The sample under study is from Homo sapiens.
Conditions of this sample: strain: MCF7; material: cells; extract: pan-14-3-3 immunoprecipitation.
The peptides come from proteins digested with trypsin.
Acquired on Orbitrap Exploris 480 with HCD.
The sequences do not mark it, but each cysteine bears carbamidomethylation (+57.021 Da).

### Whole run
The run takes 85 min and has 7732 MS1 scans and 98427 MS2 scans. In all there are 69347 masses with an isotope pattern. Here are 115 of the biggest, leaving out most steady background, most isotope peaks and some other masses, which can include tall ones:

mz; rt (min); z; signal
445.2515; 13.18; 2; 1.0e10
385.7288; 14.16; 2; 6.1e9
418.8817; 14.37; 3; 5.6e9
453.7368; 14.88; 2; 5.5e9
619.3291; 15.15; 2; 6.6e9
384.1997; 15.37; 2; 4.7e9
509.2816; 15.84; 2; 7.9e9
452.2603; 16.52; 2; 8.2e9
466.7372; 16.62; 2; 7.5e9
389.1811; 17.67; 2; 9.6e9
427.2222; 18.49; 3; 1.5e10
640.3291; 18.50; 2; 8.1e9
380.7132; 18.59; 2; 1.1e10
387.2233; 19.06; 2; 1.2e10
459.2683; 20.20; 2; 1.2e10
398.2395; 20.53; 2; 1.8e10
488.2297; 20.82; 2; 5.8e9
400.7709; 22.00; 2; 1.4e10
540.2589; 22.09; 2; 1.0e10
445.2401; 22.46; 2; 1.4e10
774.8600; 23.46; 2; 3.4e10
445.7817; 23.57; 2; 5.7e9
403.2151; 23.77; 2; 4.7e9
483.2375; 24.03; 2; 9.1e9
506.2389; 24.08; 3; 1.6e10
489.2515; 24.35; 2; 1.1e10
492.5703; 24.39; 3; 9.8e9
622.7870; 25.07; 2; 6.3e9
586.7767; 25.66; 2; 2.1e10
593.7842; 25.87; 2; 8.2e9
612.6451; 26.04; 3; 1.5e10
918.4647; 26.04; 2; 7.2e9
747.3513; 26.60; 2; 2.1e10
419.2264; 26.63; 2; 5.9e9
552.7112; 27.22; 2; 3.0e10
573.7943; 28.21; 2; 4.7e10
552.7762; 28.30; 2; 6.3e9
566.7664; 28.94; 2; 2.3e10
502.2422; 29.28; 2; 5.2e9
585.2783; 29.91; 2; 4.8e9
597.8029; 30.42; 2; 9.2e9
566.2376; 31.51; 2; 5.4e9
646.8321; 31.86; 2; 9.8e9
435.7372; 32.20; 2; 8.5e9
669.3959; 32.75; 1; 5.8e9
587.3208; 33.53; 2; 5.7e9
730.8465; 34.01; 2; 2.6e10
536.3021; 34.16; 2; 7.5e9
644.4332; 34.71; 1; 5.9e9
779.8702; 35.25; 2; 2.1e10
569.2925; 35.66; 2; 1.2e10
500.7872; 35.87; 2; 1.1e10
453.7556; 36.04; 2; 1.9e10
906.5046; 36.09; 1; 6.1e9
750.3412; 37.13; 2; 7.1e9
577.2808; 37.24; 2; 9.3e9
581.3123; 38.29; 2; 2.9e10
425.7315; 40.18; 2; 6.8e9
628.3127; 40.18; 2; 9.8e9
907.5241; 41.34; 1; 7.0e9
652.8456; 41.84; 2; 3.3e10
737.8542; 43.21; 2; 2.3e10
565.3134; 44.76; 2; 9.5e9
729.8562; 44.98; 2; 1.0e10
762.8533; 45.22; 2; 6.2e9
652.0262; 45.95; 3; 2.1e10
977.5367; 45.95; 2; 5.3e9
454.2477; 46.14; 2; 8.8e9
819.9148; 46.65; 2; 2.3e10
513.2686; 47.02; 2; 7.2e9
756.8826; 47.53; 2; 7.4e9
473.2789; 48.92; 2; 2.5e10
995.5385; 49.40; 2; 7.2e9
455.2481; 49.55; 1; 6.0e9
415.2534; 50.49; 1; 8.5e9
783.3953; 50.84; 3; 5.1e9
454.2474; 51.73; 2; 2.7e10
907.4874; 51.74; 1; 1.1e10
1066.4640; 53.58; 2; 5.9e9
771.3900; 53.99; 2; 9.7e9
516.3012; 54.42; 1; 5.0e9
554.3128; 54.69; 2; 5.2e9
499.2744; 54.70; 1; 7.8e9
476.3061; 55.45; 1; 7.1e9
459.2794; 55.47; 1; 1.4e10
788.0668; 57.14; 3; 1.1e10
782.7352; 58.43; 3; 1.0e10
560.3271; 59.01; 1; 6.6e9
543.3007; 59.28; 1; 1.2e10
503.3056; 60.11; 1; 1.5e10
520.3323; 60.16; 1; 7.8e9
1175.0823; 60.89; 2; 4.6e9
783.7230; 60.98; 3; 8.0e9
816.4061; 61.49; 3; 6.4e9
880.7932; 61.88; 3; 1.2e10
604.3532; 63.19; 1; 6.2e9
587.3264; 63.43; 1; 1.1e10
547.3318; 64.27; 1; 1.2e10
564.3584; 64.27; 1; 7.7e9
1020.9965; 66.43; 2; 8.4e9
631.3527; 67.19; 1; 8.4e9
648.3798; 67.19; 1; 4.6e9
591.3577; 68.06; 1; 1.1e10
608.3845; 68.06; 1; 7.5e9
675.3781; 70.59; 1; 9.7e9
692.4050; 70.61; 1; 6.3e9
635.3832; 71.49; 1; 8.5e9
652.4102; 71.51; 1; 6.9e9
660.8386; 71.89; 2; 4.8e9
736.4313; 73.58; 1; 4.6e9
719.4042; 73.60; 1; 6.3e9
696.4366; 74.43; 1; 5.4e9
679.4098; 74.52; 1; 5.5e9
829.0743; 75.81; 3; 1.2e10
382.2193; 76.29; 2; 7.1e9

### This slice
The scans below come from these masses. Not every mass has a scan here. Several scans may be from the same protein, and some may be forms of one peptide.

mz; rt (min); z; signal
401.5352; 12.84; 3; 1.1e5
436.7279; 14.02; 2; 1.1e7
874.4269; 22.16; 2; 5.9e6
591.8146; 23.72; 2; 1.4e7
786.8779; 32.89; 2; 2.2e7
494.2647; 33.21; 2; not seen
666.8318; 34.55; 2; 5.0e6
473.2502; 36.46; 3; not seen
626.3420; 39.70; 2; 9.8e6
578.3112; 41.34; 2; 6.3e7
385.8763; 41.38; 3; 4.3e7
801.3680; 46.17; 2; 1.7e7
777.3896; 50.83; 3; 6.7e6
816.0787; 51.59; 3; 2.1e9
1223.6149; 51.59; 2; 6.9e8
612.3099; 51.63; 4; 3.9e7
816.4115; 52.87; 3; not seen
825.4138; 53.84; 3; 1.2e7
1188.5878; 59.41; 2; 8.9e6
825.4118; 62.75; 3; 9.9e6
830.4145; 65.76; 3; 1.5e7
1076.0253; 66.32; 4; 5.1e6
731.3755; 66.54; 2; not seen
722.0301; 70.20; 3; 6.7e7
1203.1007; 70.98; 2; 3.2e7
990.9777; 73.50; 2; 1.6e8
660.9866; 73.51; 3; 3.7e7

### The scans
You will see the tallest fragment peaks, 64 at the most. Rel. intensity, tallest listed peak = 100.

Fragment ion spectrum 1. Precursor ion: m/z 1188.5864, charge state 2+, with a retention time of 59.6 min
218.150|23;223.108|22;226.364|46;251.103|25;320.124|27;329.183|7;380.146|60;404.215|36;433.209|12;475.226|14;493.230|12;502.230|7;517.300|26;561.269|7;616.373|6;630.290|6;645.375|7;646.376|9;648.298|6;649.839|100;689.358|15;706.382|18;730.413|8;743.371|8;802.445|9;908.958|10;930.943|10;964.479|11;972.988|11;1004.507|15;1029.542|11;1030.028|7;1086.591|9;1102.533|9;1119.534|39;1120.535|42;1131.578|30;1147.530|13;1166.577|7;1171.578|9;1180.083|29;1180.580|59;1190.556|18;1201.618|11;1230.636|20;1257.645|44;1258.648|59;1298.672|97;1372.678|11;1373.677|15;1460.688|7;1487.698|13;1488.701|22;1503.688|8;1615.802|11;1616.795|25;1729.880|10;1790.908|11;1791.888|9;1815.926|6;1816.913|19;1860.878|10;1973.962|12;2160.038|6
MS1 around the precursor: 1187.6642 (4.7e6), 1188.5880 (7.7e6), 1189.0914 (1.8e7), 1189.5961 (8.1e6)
Peak assignments:
mz,ion
218.150,y2
404.215,y4
517.300,y5
616.373,y6
730.413,y7
1258.648,y12
1373.677,y13
1488.701,y14
1616.795,y15
1729.880,y16
1816.913,y17
908.958,y17²⁺
972.988,y18²⁺
1029.542,y19²⁺
1131.578,y21²⁺
329.183,y3-H2O
964.479,y18-NH3²⁺
630.290,b6-NH3
743.371,b7-NH3
1180.083,precursor-NH3²⁺
1180.580,precursor-NH3²⁺ iso1
Putative peptide: NGFIQSLKDDPSQS(+27.99)TNVLGEAK
Confidence: uncertain, 40%
Lower-ranked matches: NGFIQSLKDDPS(+27.99)QSTNVLGEAK (outside chance, 30%); NGFIQSLKDDPSQST(+27.99)NVLGEAK (outside chance, 15%)
Localization is not certain.

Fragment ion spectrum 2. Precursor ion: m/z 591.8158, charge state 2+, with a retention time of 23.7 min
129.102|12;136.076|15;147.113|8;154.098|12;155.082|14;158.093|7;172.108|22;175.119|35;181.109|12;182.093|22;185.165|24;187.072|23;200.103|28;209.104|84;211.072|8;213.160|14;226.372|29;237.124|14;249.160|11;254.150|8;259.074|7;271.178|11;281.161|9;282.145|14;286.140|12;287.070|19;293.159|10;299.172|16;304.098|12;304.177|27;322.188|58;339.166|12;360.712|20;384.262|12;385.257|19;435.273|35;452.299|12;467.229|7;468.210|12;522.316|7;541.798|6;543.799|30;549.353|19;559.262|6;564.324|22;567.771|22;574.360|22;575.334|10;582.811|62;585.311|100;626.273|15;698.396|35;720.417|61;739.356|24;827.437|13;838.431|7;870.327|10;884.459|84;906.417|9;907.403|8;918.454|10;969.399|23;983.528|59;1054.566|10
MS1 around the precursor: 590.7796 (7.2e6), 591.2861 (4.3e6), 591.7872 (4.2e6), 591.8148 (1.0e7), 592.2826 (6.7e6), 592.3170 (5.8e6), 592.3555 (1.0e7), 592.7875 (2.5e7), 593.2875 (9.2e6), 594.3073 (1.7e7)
Peak assignments:
mz,ion
175.119,y1
585.311,y5
293.159,y5²⁺
698.396,y6
827.437,y7
884.459,y8
983.528,y9
1054.566,y10
200.103,b2
299.172,b3
158.093,y1-NH3
182.093,b2-H2O
281.161,b3-H2O
282.145,b3-NH3
339.166,b4-NH3
467.229,b5-H2O
468.210,b5-NH3
172.108,a2
271.178,a3
582.811,precursor-H2O²⁺
187.072,internal-GE
286.140,internal-VGE
Putative peptide: QAVGELPQANR
Confidence: secure, 99%

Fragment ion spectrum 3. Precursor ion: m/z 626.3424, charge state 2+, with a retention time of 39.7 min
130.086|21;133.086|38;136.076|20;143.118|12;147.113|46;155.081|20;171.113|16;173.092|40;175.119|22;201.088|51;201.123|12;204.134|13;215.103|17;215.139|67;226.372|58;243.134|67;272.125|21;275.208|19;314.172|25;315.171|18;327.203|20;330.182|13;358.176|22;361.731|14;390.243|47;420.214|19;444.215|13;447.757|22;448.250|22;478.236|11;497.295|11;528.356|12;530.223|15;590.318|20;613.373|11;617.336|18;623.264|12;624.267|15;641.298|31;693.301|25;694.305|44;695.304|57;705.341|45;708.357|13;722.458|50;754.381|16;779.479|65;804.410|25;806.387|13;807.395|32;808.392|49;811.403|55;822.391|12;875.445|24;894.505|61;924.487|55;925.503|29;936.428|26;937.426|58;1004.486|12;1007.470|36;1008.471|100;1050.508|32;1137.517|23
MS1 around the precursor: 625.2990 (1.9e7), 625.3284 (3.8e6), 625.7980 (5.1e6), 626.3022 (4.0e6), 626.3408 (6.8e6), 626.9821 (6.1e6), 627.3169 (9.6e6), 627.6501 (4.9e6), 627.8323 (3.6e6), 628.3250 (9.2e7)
Peak assignments:
mz,ion
147.113,y1
275.208,y2
528.356,y5
722.458,y7
361.731,y7²⁺
779.479,y8
390.243,y8²⁺
894.505,y9
447.757,y9²⁺
497.295,y10²⁺
358.176,b3
530.223,b5
130.086,y1-NH3
330.182,a3
617.336,precursor-H2O²⁺
272.125,internal-VDG
Putative peptide: (-17.03)-QFVDGPPGPVKK
Confidence: secure, 99%

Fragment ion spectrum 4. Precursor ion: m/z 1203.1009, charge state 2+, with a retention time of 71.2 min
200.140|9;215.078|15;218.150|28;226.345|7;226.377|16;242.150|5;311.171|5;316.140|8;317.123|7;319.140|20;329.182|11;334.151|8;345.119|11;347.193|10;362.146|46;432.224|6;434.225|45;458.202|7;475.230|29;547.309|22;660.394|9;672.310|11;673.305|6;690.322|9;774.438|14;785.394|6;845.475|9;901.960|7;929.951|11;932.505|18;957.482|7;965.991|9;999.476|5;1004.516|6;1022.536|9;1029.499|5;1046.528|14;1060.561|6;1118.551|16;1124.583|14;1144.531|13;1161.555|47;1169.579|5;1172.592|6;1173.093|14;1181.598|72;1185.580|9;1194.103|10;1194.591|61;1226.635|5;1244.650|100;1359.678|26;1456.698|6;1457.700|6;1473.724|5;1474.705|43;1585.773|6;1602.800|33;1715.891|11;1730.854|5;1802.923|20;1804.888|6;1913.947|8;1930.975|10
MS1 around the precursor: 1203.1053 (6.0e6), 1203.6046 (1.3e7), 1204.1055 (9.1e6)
Peak assignments: no assignments
Putative peptide: no peptide assigned

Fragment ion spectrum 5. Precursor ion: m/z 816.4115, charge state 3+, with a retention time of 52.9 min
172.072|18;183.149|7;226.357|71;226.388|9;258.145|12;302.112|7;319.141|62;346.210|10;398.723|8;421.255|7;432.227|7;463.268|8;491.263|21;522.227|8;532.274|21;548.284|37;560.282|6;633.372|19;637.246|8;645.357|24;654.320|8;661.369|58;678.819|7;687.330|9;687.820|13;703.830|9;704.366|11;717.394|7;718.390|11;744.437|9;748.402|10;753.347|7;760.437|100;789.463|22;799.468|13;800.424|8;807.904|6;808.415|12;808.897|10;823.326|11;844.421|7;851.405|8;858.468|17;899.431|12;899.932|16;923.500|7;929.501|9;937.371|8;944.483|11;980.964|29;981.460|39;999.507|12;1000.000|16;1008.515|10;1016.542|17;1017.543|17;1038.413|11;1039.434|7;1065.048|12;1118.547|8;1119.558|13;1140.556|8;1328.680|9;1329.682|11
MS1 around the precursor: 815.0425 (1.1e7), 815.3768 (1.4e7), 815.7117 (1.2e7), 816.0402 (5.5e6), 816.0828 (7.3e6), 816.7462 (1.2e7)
Peak assignments:
mz,ion
346.210,y3
532.274,y5
645.357,y6
744.437,y7
858.468,y8
929.501,y9
1016.542,y10
1329.682,y13
844.421,y16²⁺
944.483,y18²⁺
1008.515,y19²⁺
1065.048,y20²⁺
172.072,b2
319.141,b3
432.227,b4
560.282,b5
1118.547,b10
258.145,y2-NH3
999.507,y10-NH3
1000.000,y19-NH3²⁺
302.112,b3-NH3
1017.543,y10 iso1
Putative peptide: NGFIQSLKDDPSQ(+0.98)SANVLGEAQK
Confidence: favoured, 80%
Lower-ranked matches: NGFIQSLKDDPSQSANVLGEAQK via the M+1 peak (outside chance, 10%)
A deamidated peptide is hard to tell from a heavier isotope of the unmodified one.

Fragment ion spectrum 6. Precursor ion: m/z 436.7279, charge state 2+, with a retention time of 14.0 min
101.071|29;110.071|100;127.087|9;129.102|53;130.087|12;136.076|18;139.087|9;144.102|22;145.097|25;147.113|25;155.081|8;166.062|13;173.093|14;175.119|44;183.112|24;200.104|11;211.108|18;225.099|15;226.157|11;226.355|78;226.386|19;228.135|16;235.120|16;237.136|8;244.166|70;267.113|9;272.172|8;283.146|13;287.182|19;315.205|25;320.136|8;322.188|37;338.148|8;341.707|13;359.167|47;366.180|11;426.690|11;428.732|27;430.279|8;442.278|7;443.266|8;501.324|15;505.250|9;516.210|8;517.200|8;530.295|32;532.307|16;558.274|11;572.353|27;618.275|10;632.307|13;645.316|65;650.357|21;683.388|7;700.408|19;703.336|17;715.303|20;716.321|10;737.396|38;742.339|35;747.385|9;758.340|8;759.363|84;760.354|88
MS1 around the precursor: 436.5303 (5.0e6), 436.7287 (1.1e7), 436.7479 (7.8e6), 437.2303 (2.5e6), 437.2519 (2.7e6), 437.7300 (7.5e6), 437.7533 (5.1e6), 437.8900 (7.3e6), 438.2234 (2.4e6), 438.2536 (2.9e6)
Peak assignments:
mz,ion
147.113,y1
244.166,y2
315.205,y3
443.266,y4
530.295,y5
645.316,y6
759.363,y7
228.135,b2
129.102,y1-H2O
130.087,y1-NH3
226.157,y2-H2O
742.339,y7-NH3
211.108,b2-NH3
101.071,immonium Q
Putative peptide: LNDSQAPK
Confidence: secure, 99%

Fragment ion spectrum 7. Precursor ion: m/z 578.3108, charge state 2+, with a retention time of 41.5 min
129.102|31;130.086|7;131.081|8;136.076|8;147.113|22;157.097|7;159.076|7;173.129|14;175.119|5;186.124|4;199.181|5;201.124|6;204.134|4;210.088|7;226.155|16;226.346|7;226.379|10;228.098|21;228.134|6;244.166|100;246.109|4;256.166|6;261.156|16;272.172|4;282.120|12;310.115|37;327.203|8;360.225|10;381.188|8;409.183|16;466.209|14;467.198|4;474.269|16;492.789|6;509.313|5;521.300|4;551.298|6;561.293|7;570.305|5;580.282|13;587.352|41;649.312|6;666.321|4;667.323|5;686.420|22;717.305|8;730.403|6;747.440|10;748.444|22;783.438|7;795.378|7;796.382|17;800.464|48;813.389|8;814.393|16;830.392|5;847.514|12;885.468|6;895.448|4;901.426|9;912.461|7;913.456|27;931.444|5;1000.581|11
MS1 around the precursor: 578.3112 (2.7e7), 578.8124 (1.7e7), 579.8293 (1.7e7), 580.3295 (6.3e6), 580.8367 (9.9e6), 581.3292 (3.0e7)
Peak assignments:
mz,ion
147.113,y1
244.166,y2
747.440,y7
310.115,b3
409.183,b4
466.209,b5
666.321,b7
813.389,b8
912.461,b9
129.102,y1-H2O
130.086,y1-NH3
226.155,y2-H2O
795.378,b8-H2O
282.120,a3
381.188,a4
Putative peptide: N(+0.98)GHVGISFVPK
Confidence: probable, 95%

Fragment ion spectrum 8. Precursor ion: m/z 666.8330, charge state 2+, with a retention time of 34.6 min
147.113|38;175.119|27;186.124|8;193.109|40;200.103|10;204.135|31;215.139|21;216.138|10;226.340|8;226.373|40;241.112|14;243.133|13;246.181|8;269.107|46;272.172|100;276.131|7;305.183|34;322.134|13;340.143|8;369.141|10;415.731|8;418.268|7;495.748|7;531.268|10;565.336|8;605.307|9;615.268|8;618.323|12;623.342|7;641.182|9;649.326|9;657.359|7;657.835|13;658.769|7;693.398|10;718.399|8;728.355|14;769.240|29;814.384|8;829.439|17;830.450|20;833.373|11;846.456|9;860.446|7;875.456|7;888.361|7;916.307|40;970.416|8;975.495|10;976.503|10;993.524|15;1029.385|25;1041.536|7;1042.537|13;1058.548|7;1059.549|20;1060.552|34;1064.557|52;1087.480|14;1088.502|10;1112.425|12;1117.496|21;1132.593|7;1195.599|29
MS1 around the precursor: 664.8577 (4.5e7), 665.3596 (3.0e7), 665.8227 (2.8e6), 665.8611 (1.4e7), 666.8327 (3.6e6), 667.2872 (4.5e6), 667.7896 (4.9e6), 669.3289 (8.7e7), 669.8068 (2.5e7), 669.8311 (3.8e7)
Peak assignments:
mz,ion
147.113,y1
246.181,y2
605.307,y5
718.399,y6
846.456,y7
993.524,y8
1064.557,y9
1195.599,y10
269.107,b2
340.143,b3
615.268,b5
728.355,b6
1087.480,b9
976.503,y8-NH3
322.134,b3-H2O
241.112,a2
657.835,precursor-H2O²⁺
Putative peptide: HMAFQLCQAVK
Confidence: secure, 99%

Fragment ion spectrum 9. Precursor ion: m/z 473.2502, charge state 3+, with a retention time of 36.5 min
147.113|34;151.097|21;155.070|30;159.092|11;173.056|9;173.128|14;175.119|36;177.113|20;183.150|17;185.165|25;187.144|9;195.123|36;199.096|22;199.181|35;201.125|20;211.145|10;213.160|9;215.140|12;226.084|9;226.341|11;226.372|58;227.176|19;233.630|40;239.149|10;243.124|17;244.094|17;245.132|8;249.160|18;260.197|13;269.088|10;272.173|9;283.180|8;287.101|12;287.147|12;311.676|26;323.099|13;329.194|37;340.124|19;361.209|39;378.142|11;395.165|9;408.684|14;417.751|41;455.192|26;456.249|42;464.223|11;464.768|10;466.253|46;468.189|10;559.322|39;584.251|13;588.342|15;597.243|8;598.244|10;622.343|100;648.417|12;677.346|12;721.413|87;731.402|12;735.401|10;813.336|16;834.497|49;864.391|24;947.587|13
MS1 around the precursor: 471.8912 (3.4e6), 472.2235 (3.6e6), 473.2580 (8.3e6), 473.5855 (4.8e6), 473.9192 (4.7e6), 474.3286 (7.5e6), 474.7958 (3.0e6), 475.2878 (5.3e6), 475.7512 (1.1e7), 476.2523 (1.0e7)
Peak assignments:
mz,ion
175.119,y1
272.173,y2
329.194,y3
466.253,y4
233.630,y4²⁺
622.343,y6
311.676,y6²⁺
721.413,y7
361.209,y7²⁺
834.497,y8
417.751,y8²⁺
947.587,y9
226.084,b3
340.124,b4
584.251,b6
323.099,b4-NH3
185.165,internal-LV-CO
199.181,internal-LL-CO
213.160,internal-LV
227.176,internal-LL
245.132,internal-ML
269.088,internal-GN(-17.03)N
Putative peptide: AGN(-17.03)NMLLVGVHGPR
Confidence: uncertain, 45%
Lower-ranked matches: AGNN(-17.03)MLLVGVHGPR (outside chance, 30%); none of these (outside chance, 25%)
Localization is not certain.

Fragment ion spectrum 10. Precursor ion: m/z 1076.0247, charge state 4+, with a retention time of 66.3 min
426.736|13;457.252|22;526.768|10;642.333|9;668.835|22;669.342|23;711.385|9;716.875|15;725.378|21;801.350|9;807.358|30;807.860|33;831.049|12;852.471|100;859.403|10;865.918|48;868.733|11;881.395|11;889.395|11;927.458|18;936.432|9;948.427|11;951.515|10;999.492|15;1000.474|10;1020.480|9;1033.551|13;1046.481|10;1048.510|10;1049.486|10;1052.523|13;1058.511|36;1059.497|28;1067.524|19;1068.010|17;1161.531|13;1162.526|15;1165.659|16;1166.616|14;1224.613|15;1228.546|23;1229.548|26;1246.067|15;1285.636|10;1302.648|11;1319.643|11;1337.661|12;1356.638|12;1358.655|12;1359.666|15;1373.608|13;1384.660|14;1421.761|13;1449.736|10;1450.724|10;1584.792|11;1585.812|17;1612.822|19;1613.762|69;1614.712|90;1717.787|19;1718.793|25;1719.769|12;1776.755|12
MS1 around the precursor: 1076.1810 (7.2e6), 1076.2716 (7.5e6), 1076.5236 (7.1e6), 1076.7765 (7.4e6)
Peak assignments:
mz,ion
457.252,y4
642.333,y6
852.471,y8
426.736,y8²⁺
1224.613,y12
1384.660,y13
1584.792,y15
1046.481,b9
1717.787,b15
859.403,b15²⁺
1161.531,b21²⁺
1358.655,b25²⁺
1229.548,b11-NH3
1356.638,b12-H2O
1059.497,b19-H2O²⁺
1449.736,b27-H2O²⁺
1718.793,b15 iso1
Putative peptide: HWNEGHATILSQDLDPHSPGEPALLSLCDSAVPLNAPANR via the M+1 peak
Confidence: uncertain, 60%
Lower-ranked matches: none of these (uncertain, 40%)

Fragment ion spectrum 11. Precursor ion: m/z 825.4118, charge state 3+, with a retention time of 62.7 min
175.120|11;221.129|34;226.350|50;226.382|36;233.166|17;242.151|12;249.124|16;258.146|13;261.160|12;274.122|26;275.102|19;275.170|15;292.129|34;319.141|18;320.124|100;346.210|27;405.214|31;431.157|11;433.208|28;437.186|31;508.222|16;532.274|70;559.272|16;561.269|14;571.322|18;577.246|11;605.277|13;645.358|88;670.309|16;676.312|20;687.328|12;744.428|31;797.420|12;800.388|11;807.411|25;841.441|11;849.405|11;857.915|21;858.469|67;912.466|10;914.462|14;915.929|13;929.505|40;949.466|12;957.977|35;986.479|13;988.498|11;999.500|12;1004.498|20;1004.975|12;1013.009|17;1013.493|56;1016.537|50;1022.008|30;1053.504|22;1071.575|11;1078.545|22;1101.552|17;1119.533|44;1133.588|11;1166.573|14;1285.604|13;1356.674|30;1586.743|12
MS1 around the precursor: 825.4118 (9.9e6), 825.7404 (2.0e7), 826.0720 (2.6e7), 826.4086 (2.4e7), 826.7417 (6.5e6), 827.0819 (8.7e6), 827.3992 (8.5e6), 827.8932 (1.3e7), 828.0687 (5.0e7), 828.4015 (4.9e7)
Peak assignments:
mz,ion
275.170,y2
346.210,y3
532.274,y5
645.358,y6
744.428,y7
858.469,y8
929.505,y9
1016.537,y10
1356.674,y13
1586.743,y15
857.915,y16²⁺
914.462,y17²⁺
957.977,y18²⁺
1022.008,y19²⁺
1078.545,y20²⁺
319.141,b3
258.146,y2-NH3
841.441,y8-NH3
912.466,y9-NH3
999.500,y10-NH3
849.405,y16-NH3²⁺
949.466,y18-NH3²⁺
1013.009,y19-H2O²⁺
1013.493,y19-NH3²⁺
233.166,internal-FI-CO
242.151,internal-IQ
261.160,internal-FI
Putative peptide: NGFIQSLKDDPS(+27.99)QSANVLGEAQK
Confidence: probable, 85%
Lower-ranked matches: none of these (outside chance, 15%)

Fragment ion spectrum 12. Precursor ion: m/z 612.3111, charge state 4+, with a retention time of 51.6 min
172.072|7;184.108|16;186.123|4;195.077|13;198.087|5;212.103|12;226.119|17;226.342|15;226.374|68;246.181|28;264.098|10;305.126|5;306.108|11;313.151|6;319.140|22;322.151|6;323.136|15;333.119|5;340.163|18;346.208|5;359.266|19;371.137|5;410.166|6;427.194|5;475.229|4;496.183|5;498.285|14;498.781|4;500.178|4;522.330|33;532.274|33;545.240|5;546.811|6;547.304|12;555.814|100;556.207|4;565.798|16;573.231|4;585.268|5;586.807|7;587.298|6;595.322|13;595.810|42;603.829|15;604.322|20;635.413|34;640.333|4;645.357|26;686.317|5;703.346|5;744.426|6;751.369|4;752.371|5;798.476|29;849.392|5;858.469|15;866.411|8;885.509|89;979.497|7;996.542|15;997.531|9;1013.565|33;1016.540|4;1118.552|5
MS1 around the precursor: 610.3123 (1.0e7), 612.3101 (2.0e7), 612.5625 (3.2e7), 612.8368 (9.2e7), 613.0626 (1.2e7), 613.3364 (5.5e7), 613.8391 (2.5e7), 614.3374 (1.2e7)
Against scan 11, the neutral mass is about 28.00 Da lighter. Recurring here: scan 11's b3, y3, y5, y6, y7, y8 and y10.
Peak assignments:
mz,ion
346.208,y3
532.274,y5
645.357,y6
744.426,y7
858.469,y8
1016.540,y10
172.072,b2
319.140,b3
1118.552,b10
Putative peptide: NGFIQSLKDDPSQSANVLGEAQK
Confidence: probable, 90%
Likely interfering peptide: NPQSYLYLVK [z=2] - b2 212.103, y2 246.181, b3 340.163, y3 359.266, b4 427.194, y4 522.330, y5 635.413, b6 703.346, y6 798.476, b7 866.411, y7 885.509, y8 1013.565

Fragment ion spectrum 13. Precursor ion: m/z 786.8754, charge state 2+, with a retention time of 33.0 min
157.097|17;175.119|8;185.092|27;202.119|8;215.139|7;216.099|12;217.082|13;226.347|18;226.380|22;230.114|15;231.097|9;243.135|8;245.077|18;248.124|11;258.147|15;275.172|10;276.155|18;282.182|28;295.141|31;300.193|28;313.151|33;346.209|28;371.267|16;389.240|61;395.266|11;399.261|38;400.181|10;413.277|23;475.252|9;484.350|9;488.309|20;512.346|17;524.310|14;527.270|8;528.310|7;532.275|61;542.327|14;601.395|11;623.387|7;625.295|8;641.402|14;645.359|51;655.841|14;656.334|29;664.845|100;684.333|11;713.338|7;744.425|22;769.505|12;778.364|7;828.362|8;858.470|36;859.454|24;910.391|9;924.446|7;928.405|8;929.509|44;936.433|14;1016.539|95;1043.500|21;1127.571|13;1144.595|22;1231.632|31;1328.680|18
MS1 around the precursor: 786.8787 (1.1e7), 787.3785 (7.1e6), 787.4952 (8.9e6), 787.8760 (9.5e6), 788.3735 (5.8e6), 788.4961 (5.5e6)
Peak assignments: no assignments
Putative peptide: no confident match

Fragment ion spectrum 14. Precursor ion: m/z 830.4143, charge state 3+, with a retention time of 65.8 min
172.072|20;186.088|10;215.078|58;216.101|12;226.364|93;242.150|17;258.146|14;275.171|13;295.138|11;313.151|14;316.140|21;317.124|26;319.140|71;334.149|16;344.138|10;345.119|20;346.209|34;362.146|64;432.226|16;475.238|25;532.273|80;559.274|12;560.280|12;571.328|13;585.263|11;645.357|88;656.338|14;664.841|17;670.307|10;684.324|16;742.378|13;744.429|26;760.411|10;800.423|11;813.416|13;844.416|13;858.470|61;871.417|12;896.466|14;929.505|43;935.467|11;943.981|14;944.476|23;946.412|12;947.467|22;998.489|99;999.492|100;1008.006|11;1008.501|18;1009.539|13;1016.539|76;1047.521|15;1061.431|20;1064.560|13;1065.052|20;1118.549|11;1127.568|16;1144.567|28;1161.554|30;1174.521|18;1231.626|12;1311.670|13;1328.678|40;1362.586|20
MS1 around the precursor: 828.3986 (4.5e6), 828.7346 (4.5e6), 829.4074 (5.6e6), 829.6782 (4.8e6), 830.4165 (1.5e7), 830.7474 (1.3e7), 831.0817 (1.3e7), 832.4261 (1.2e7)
Against scan 12, this peptide measures about 43.01 Da heavier. The peaks in common include that scan's y3, y5, y6, y7, y8 and y10. Shifted by that mass: that scan's b2 to 215.078, b3 to 362.146, b10 to 1161.554.
Peak assignments:
mz,ion
275.171,y2
346.209,y3
532.273,y5
645.357,y6
744.429,y7
858.470,y8
929.505,y9
1016.539,y10
1231.626,y12
1328.678,y13
664.841,y13²⁺
943.981,y18²⁺
1064.560,y20²⁺
215.078,b2
362.146,b3
475.238,b4
1161.554,b10
1008.006,b19²⁺
258.146,y2-NH3
1127.568,y11-NH3
1311.670,y13-NH3
656.338,y13-NH3²⁺
935.467,y18-NH3²⁺
344.138,b3-H2O
345.119,b3-NH3
334.149,a3
186.088,internal-AN
242.150,internal-IQ
313.151,internal-PSQ
585.263,internal-PSQSAN
944.476,y18²⁺ iso1
1008.501,b19²⁺ iso1
Putative peptide: (+43.01)-NGFIQSLKDDPSQSANVLGEAQK
Confidence: favoured, 80%
Lower-ranked matches: none of these (outside chance, 20%)

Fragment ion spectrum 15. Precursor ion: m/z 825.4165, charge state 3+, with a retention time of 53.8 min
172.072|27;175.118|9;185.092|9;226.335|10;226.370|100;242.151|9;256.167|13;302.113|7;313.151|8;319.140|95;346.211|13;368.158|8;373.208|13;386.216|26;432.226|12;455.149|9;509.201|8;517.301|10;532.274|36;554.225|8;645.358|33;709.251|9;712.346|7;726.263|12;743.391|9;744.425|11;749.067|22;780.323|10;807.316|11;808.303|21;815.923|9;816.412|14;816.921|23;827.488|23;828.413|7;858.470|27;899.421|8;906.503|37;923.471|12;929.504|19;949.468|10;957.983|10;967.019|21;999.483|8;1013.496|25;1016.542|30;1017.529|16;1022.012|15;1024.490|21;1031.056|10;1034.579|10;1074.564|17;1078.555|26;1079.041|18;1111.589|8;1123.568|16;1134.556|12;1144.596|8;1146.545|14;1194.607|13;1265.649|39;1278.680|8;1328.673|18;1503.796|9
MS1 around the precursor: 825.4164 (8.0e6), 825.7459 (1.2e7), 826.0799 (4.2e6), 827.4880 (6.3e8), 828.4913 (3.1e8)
The same precursor as scan 11, but 9 min earlier. A modification may sit on another residue here, which would move the fragments between the two sites. Recurring here: that scan's y6, y7, y8, y9, y10, y18²⁺, y19²⁺ and y20²⁺.
Peak assignments:
mz,ion
346.211,y3
532.274,y5
645.358,y6
744.425,y7
858.470,y8
929.504,y9
1016.542,y10
1144.596,y11
1328.673,y13
957.983,y18²⁺
1022.012,y19²⁺
1078.555,y20²⁺
172.072,b2
319.140,b3
432.226,b4
1146.545,b10
949.468,y18-NH3²⁺
302.113,b3-NH3
1013.496,b9-H2O
313.151,internal-PSQ
Putative peptide: NGFIQS(+27.99)LKDDPSQSANVLGEAQK
Confidence: probable, 85%
Lower-ranked matches: none of these (outside chance, 15%)

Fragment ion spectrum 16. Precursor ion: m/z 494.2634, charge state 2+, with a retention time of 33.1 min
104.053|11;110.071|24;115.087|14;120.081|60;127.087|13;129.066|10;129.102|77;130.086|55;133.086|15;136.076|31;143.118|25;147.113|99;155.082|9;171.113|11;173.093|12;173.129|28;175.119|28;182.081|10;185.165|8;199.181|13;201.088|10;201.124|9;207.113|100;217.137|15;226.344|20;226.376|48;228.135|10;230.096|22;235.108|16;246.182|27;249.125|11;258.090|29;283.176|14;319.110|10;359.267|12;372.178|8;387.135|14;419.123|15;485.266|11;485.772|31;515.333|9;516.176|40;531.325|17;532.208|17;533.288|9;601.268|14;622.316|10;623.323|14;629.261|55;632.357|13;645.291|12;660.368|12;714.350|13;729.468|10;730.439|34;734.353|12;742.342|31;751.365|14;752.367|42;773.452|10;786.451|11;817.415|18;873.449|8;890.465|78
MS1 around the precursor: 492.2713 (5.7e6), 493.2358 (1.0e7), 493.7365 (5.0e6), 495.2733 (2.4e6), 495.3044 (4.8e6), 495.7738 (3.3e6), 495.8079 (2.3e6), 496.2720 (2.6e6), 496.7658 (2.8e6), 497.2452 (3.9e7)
Peak assignments:
mz,ion
147.113,y1
246.182,y2
359.267,y3
730.439,y6
890.465,y7
258.090,b2
387.135,b3
516.176,b4
629.261,b5
742.342,b6
129.102,y1-H2O
130.086,y1-NH3
873.449,y7-NH3
230.096,a2
601.268,a5
714.350,a6
372.178,internal-EEI
419.123,internal-CEE
532.208,internal-CEEI
Putative peptide: PCEEILVK
Confidence: secure, 99%

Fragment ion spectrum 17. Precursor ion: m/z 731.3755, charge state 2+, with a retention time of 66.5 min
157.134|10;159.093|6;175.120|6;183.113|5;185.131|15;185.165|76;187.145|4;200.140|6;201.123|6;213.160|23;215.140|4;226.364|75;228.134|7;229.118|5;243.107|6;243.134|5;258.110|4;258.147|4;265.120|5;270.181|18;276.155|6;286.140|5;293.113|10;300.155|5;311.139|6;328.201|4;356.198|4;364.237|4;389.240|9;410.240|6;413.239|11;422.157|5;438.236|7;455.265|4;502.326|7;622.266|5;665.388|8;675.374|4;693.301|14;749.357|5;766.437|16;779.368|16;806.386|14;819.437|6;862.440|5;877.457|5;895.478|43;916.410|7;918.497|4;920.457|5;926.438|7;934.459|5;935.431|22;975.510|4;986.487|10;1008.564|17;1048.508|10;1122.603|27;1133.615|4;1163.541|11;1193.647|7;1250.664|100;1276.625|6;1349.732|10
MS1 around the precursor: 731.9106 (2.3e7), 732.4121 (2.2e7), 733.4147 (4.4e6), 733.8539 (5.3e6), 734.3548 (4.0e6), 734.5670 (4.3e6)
Peak assignments:
mz,ion
175.120,y1
749.357,y6
862.440,y7
1048.508,y8
1163.541,y9
1276.625,y10
185.131,b2
413.239,b4
328.201,y3-NH3
157.134,a2
159.093,immonium W
Putative peptide: LALDWLCM(+15.99)PGLR via the M+1 peak
Confidence: favoured, 65%
Lower-ranked matches: LALDWLCMP(+15.99)GLR via the M+1 peak (outside chance, 20%); none of these (outside chance, 15%)
Localization is not certain.

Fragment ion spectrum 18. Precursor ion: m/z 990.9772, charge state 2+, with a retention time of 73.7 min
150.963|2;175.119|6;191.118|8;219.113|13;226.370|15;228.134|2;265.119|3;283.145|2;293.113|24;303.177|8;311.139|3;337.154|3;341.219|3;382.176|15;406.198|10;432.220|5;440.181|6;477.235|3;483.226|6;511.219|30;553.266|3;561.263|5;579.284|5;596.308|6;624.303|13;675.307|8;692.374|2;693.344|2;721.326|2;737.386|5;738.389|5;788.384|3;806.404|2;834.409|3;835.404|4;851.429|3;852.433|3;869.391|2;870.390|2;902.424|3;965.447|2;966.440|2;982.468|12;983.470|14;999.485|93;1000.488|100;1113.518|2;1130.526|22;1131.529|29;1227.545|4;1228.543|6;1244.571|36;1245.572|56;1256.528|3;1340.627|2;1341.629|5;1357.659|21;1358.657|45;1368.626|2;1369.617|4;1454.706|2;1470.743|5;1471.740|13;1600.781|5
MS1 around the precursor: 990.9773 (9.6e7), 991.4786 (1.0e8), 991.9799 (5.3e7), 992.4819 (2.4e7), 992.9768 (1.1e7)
Peak assignments:
mz,ion
175.119,y1
303.177,y2
432.220,y3
561.263,y4
675.307,y5
788.384,y6
999.485,y8
1130.526,y9
1244.571,y10
1357.659,y11
1470.743,y12
219.113,b2
382.176,b3
511.219,b4
624.303,b5
737.386,b6
851.429,b7
982.468,b8
1227.545,y10-NH3
1340.627,y11-NH3
834.409,b7-NH3
965.447,b8-NH3
191.118,a2
483.226,a4
596.308,a5
228.134,internal-LN
265.119,internal-YE-CO
283.145,internal-FY-CO
293.113,internal-YE
311.139,internal-FY
341.219,internal-ILN
406.198,internal-YEI
440.181,internal-FYE
553.266,internal-FYEI
852.433,b7 iso1
983.470,b8 iso1
1000.488,y8 iso1
1131.529,y9 iso1
Putative peptide: AFYEILNMPNLNEEQR
Confidence: secure, 99%

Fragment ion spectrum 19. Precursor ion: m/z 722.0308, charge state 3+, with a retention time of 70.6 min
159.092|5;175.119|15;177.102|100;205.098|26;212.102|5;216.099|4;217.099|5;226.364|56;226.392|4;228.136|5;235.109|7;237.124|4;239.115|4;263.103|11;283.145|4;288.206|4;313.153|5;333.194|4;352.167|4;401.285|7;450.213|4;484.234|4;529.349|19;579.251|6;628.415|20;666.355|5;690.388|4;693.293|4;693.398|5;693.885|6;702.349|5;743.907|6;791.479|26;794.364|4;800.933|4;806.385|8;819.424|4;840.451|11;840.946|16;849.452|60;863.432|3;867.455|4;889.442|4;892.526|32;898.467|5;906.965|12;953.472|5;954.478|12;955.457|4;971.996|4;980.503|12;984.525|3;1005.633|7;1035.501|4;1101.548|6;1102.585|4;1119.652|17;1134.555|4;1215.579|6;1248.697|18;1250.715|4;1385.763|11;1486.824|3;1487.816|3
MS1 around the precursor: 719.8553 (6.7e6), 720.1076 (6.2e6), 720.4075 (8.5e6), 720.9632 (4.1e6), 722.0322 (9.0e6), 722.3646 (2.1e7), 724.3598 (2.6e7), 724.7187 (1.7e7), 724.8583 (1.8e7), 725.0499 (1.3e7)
Peak assignments:
mz,ion
175.119,y1
288.206,y2
401.285,y3
529.349,y4
628.415,y5
791.479,y6
892.526,y7
1119.652,y9
1248.697,y10
1385.763,y11
1486.824,y12
743.907,y12²⁺
800.933,y13²⁺
849.452,y14²⁺
906.965,y15²⁺
980.503,y16²⁺
205.098,b2
352.167,b3
840.451,y14-H2O²⁺
840.946,y14-NH3²⁺
971.996,y16-NH3²⁺
177.102,a2
212.102,internal-PN
216.099,internal-NT
228.136,internal-NL
235.109,internal-FD-CO
239.115,internal-TH
263.103,internal-FD
313.153,internal-PNT
450.213,internal-PNTH
579.251,internal-PNTHE
693.293,internal-PNTHEN
1487.816,y12 iso1
Putative peptide: GFFDPNTHENLTYVQLLR
Confidence: secure, 99%

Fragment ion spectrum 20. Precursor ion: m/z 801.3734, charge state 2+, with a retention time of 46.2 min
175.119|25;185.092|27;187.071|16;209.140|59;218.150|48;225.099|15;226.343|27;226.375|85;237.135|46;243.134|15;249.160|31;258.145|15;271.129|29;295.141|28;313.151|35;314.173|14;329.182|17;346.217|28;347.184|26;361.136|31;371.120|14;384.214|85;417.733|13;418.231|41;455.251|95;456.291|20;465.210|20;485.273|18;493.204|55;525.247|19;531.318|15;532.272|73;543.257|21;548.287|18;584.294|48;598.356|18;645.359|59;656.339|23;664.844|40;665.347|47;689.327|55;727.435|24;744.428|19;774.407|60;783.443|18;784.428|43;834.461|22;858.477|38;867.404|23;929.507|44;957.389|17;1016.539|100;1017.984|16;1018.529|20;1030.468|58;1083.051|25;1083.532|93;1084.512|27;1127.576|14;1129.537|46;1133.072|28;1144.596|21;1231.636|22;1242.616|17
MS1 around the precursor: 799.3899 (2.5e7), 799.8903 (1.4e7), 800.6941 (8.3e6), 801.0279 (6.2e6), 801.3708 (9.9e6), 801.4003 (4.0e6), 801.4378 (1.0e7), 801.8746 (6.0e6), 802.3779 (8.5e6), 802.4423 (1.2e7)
Compared with scan 12, the neutral mass is about 844.48 Da lighter. Shared peaks include that scan's y5, y6, y7, y8 and y10.
Peak assignments:
mz,ion
532.272,y5
645.359,y6
744.428,y7
858.477,y8
929.507,y9
1016.539,y10
1144.596,y11
1231.636,y12
664.844,y13²⁺
371.120,b3
957.389,b9
258.145,y2-NH3
329.182,y3-NH3
1127.576,y11-NH3
656.339,y13-NH3²⁺
295.141,internal-PSQ-H2O
313.151,internal-PSQ
665.347,y13²⁺ iso1
Putative peptide: (+43.01)-DDPSQSANVLGEAQK
Confidence: favoured, 80%
Lower-ranked matches: none of these (outside chance, 20%)

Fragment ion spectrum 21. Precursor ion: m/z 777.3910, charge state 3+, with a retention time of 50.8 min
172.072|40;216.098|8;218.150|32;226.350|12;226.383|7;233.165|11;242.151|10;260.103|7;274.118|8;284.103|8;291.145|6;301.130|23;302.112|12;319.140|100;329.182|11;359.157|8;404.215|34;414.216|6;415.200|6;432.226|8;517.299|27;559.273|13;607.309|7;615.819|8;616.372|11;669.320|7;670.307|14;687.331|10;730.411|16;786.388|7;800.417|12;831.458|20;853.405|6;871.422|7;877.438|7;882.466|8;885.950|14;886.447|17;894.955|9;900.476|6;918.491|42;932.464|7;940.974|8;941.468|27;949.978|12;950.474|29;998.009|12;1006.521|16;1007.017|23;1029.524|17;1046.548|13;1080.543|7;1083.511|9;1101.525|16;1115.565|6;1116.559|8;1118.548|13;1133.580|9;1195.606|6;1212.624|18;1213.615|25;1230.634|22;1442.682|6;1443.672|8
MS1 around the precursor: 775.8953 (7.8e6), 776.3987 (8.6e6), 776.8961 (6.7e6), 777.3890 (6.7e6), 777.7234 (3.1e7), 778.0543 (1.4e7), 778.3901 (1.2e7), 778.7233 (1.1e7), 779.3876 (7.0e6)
Peak assignments: no assignments
Putative peptide: not identified

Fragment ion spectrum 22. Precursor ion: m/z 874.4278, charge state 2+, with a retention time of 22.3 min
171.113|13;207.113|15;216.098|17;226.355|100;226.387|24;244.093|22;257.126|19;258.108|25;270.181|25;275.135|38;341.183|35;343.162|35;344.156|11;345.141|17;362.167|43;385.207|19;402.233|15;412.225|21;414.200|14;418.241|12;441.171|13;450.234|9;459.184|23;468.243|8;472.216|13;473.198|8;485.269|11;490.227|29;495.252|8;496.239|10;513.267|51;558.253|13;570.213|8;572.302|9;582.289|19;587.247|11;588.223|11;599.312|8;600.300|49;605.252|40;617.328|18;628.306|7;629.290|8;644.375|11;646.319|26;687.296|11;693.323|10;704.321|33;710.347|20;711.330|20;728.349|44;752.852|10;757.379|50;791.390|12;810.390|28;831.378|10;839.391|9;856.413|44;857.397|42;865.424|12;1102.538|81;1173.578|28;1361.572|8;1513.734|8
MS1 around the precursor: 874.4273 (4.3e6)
Peak assignments:
mz,ion
791.390,y7
1102.538,y10
1173.578,y11
757.379,y14²⁺
646.319,b6
558.253,b5-NH3
628.306,b6-H2O
629.290,b6-NH3
207.113,a2
865.424,precursor-H2O²⁺
341.183,internal-PDK
Putative peptide: SFPDKAPVN(+0.98)GTEQTQK
Confidence: favoured, 65%
Lower-ranked matches: none of these (outside chance, 35%)

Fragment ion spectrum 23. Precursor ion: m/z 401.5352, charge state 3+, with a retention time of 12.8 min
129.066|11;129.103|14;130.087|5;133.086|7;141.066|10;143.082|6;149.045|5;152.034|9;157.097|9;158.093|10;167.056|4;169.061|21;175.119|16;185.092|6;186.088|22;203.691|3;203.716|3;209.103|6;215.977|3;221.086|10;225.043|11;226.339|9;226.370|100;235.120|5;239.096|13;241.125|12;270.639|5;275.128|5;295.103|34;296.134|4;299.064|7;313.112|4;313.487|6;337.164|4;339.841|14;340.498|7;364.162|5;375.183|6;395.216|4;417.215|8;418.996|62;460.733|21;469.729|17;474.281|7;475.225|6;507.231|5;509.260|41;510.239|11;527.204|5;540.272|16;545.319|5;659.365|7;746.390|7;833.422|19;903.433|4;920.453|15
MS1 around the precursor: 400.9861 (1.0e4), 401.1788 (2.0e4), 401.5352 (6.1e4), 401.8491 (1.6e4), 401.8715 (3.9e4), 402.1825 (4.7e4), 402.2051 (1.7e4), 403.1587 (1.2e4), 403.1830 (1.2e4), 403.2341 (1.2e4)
Peak assignments:
mz,ion
175.119,y1
474.281,y4
545.319,y5
659.365,y6
746.390,y7
833.422,y8
417.215,y8²⁺
920.453,y9
460.733,y9²⁺
509.260,y10²⁺
339.841,y10³⁺
186.088,b2
903.433,y9-NH3
169.061,b2-NH3
527.204,b6-NH3
158.093,a2
Putative peptide: GQPSSSNAGNKR
Confidence: secure, 99%

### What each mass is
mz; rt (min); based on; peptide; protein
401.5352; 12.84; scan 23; GQPSSSNAGNKR; RACGAP1
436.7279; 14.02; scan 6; LNDSQAPK; spa of Staphylococcus aureus, a contaminant
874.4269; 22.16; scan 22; SFPDKAPVN(+0.98)GTEQTQK (uncertain); TJP1, if the peptide is right
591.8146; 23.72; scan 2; QAVGELPQANR; RACGAP1
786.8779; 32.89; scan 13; unknown; -
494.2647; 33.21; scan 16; PCEEILVK; FLNA
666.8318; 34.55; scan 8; HMAFQLCQAVK; CLK2
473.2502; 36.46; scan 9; AGN(-17.03)NMLLVGVHGPR (only a guess); FLNA, if the peptide is right
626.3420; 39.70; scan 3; (-17.03)-QFVDGPPGPVKK; RACGAP1
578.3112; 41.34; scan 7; N(+0.98)GHVGISFVPK; FLNA
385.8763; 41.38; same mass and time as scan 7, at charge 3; N(+0.98)GHVGISFVPK; FLNA
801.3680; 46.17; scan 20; (+43.01)-DDPSQSANVLGEAQK (uncertain); spa of Staphylococcus aureus, a contaminant, if the peptide is right
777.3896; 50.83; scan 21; unknown; -
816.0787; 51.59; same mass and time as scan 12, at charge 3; NGFIQSLKDDPSQSANVLGEAQK; spa of Staphylococcus aureus, a contaminant
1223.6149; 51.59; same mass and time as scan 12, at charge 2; NGFIQSLKDDPSQSANVLGEAQK; spa of Staphylococcus aureus, a contaminant
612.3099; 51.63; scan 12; NGFIQSLKDDPSQSANVLGEAQK; spa of Staphylococcus aureus, a contaminant
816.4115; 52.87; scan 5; NGFIQSLKDDPSQ(+0.98)SANVLGEAQK (uncertain); spa of Staphylococcus aureus, a contaminant
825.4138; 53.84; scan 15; NGFIQS(+27.99)LKDDPSQSANVLGEAQK; spa of Staphylococcus aureus, a contaminant
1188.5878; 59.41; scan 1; NGFIQSLKDDPSQS(+27.99)TNVLGEAK (site uncertain); spa of Staphylococcus aureus, a contaminant
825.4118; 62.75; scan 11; NGFIQSLKDDPS(+27.99)QSANVLGEAQK; spa of Staphylococcus aureus, a contaminant
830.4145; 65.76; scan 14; (+43.01)-NGFIQSLKDDPSQSANVLGEAQK (uncertain); spa of Staphylococcus aureus, a contaminant, if the peptide is right
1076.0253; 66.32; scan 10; HWNEGHATILSQDLDPHSPGEPALLSLCDSAVPLNAPANR via the M+1 peak (uncertain); NHSL1 (or a close relative), if the peptide is right
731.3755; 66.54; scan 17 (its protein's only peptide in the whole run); LALDWLCM(+15.99)PGLR via the M+1 peak (site uncertain); MAPK11 (rests on one peptide)
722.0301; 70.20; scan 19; GFFDPNTHENLTYVQLLR; EPPK1
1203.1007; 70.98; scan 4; unknown; -
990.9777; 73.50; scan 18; AFYEILNMPNLNEEQR; spa of Staphylococcus aureus, a contaminant
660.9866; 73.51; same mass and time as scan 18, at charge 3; AFYEILNMPNLNEEQR; spa of Staphylococcus aureus, a contaminant

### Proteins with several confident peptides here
- Scans 1, 5, 6, 11, 12, 15 and 18: 4 peptides of Immunoglobulin G-binding protein A (spa, P38507, Staphylococcus aureus), a common contaminant. These scans cover residues 62-92 and 107-144 of its 508 residues. Scans 14 and 20 may belong here too.
- Scans 2, 3 and 23: 3 peptides of Rac GTPase-activating protein 1 (RACGAP1, Q9H0H5). These scans cover residues 131-142, 189-200 and 460-470 of its 632 residues.
- Scans 7 and 16: 2 peptides of Filamin-A (FLNA, P21333). These scans cover residues 2004-2014 and 2600-2607 of its 2647 residues. Scan 9 may belong here too.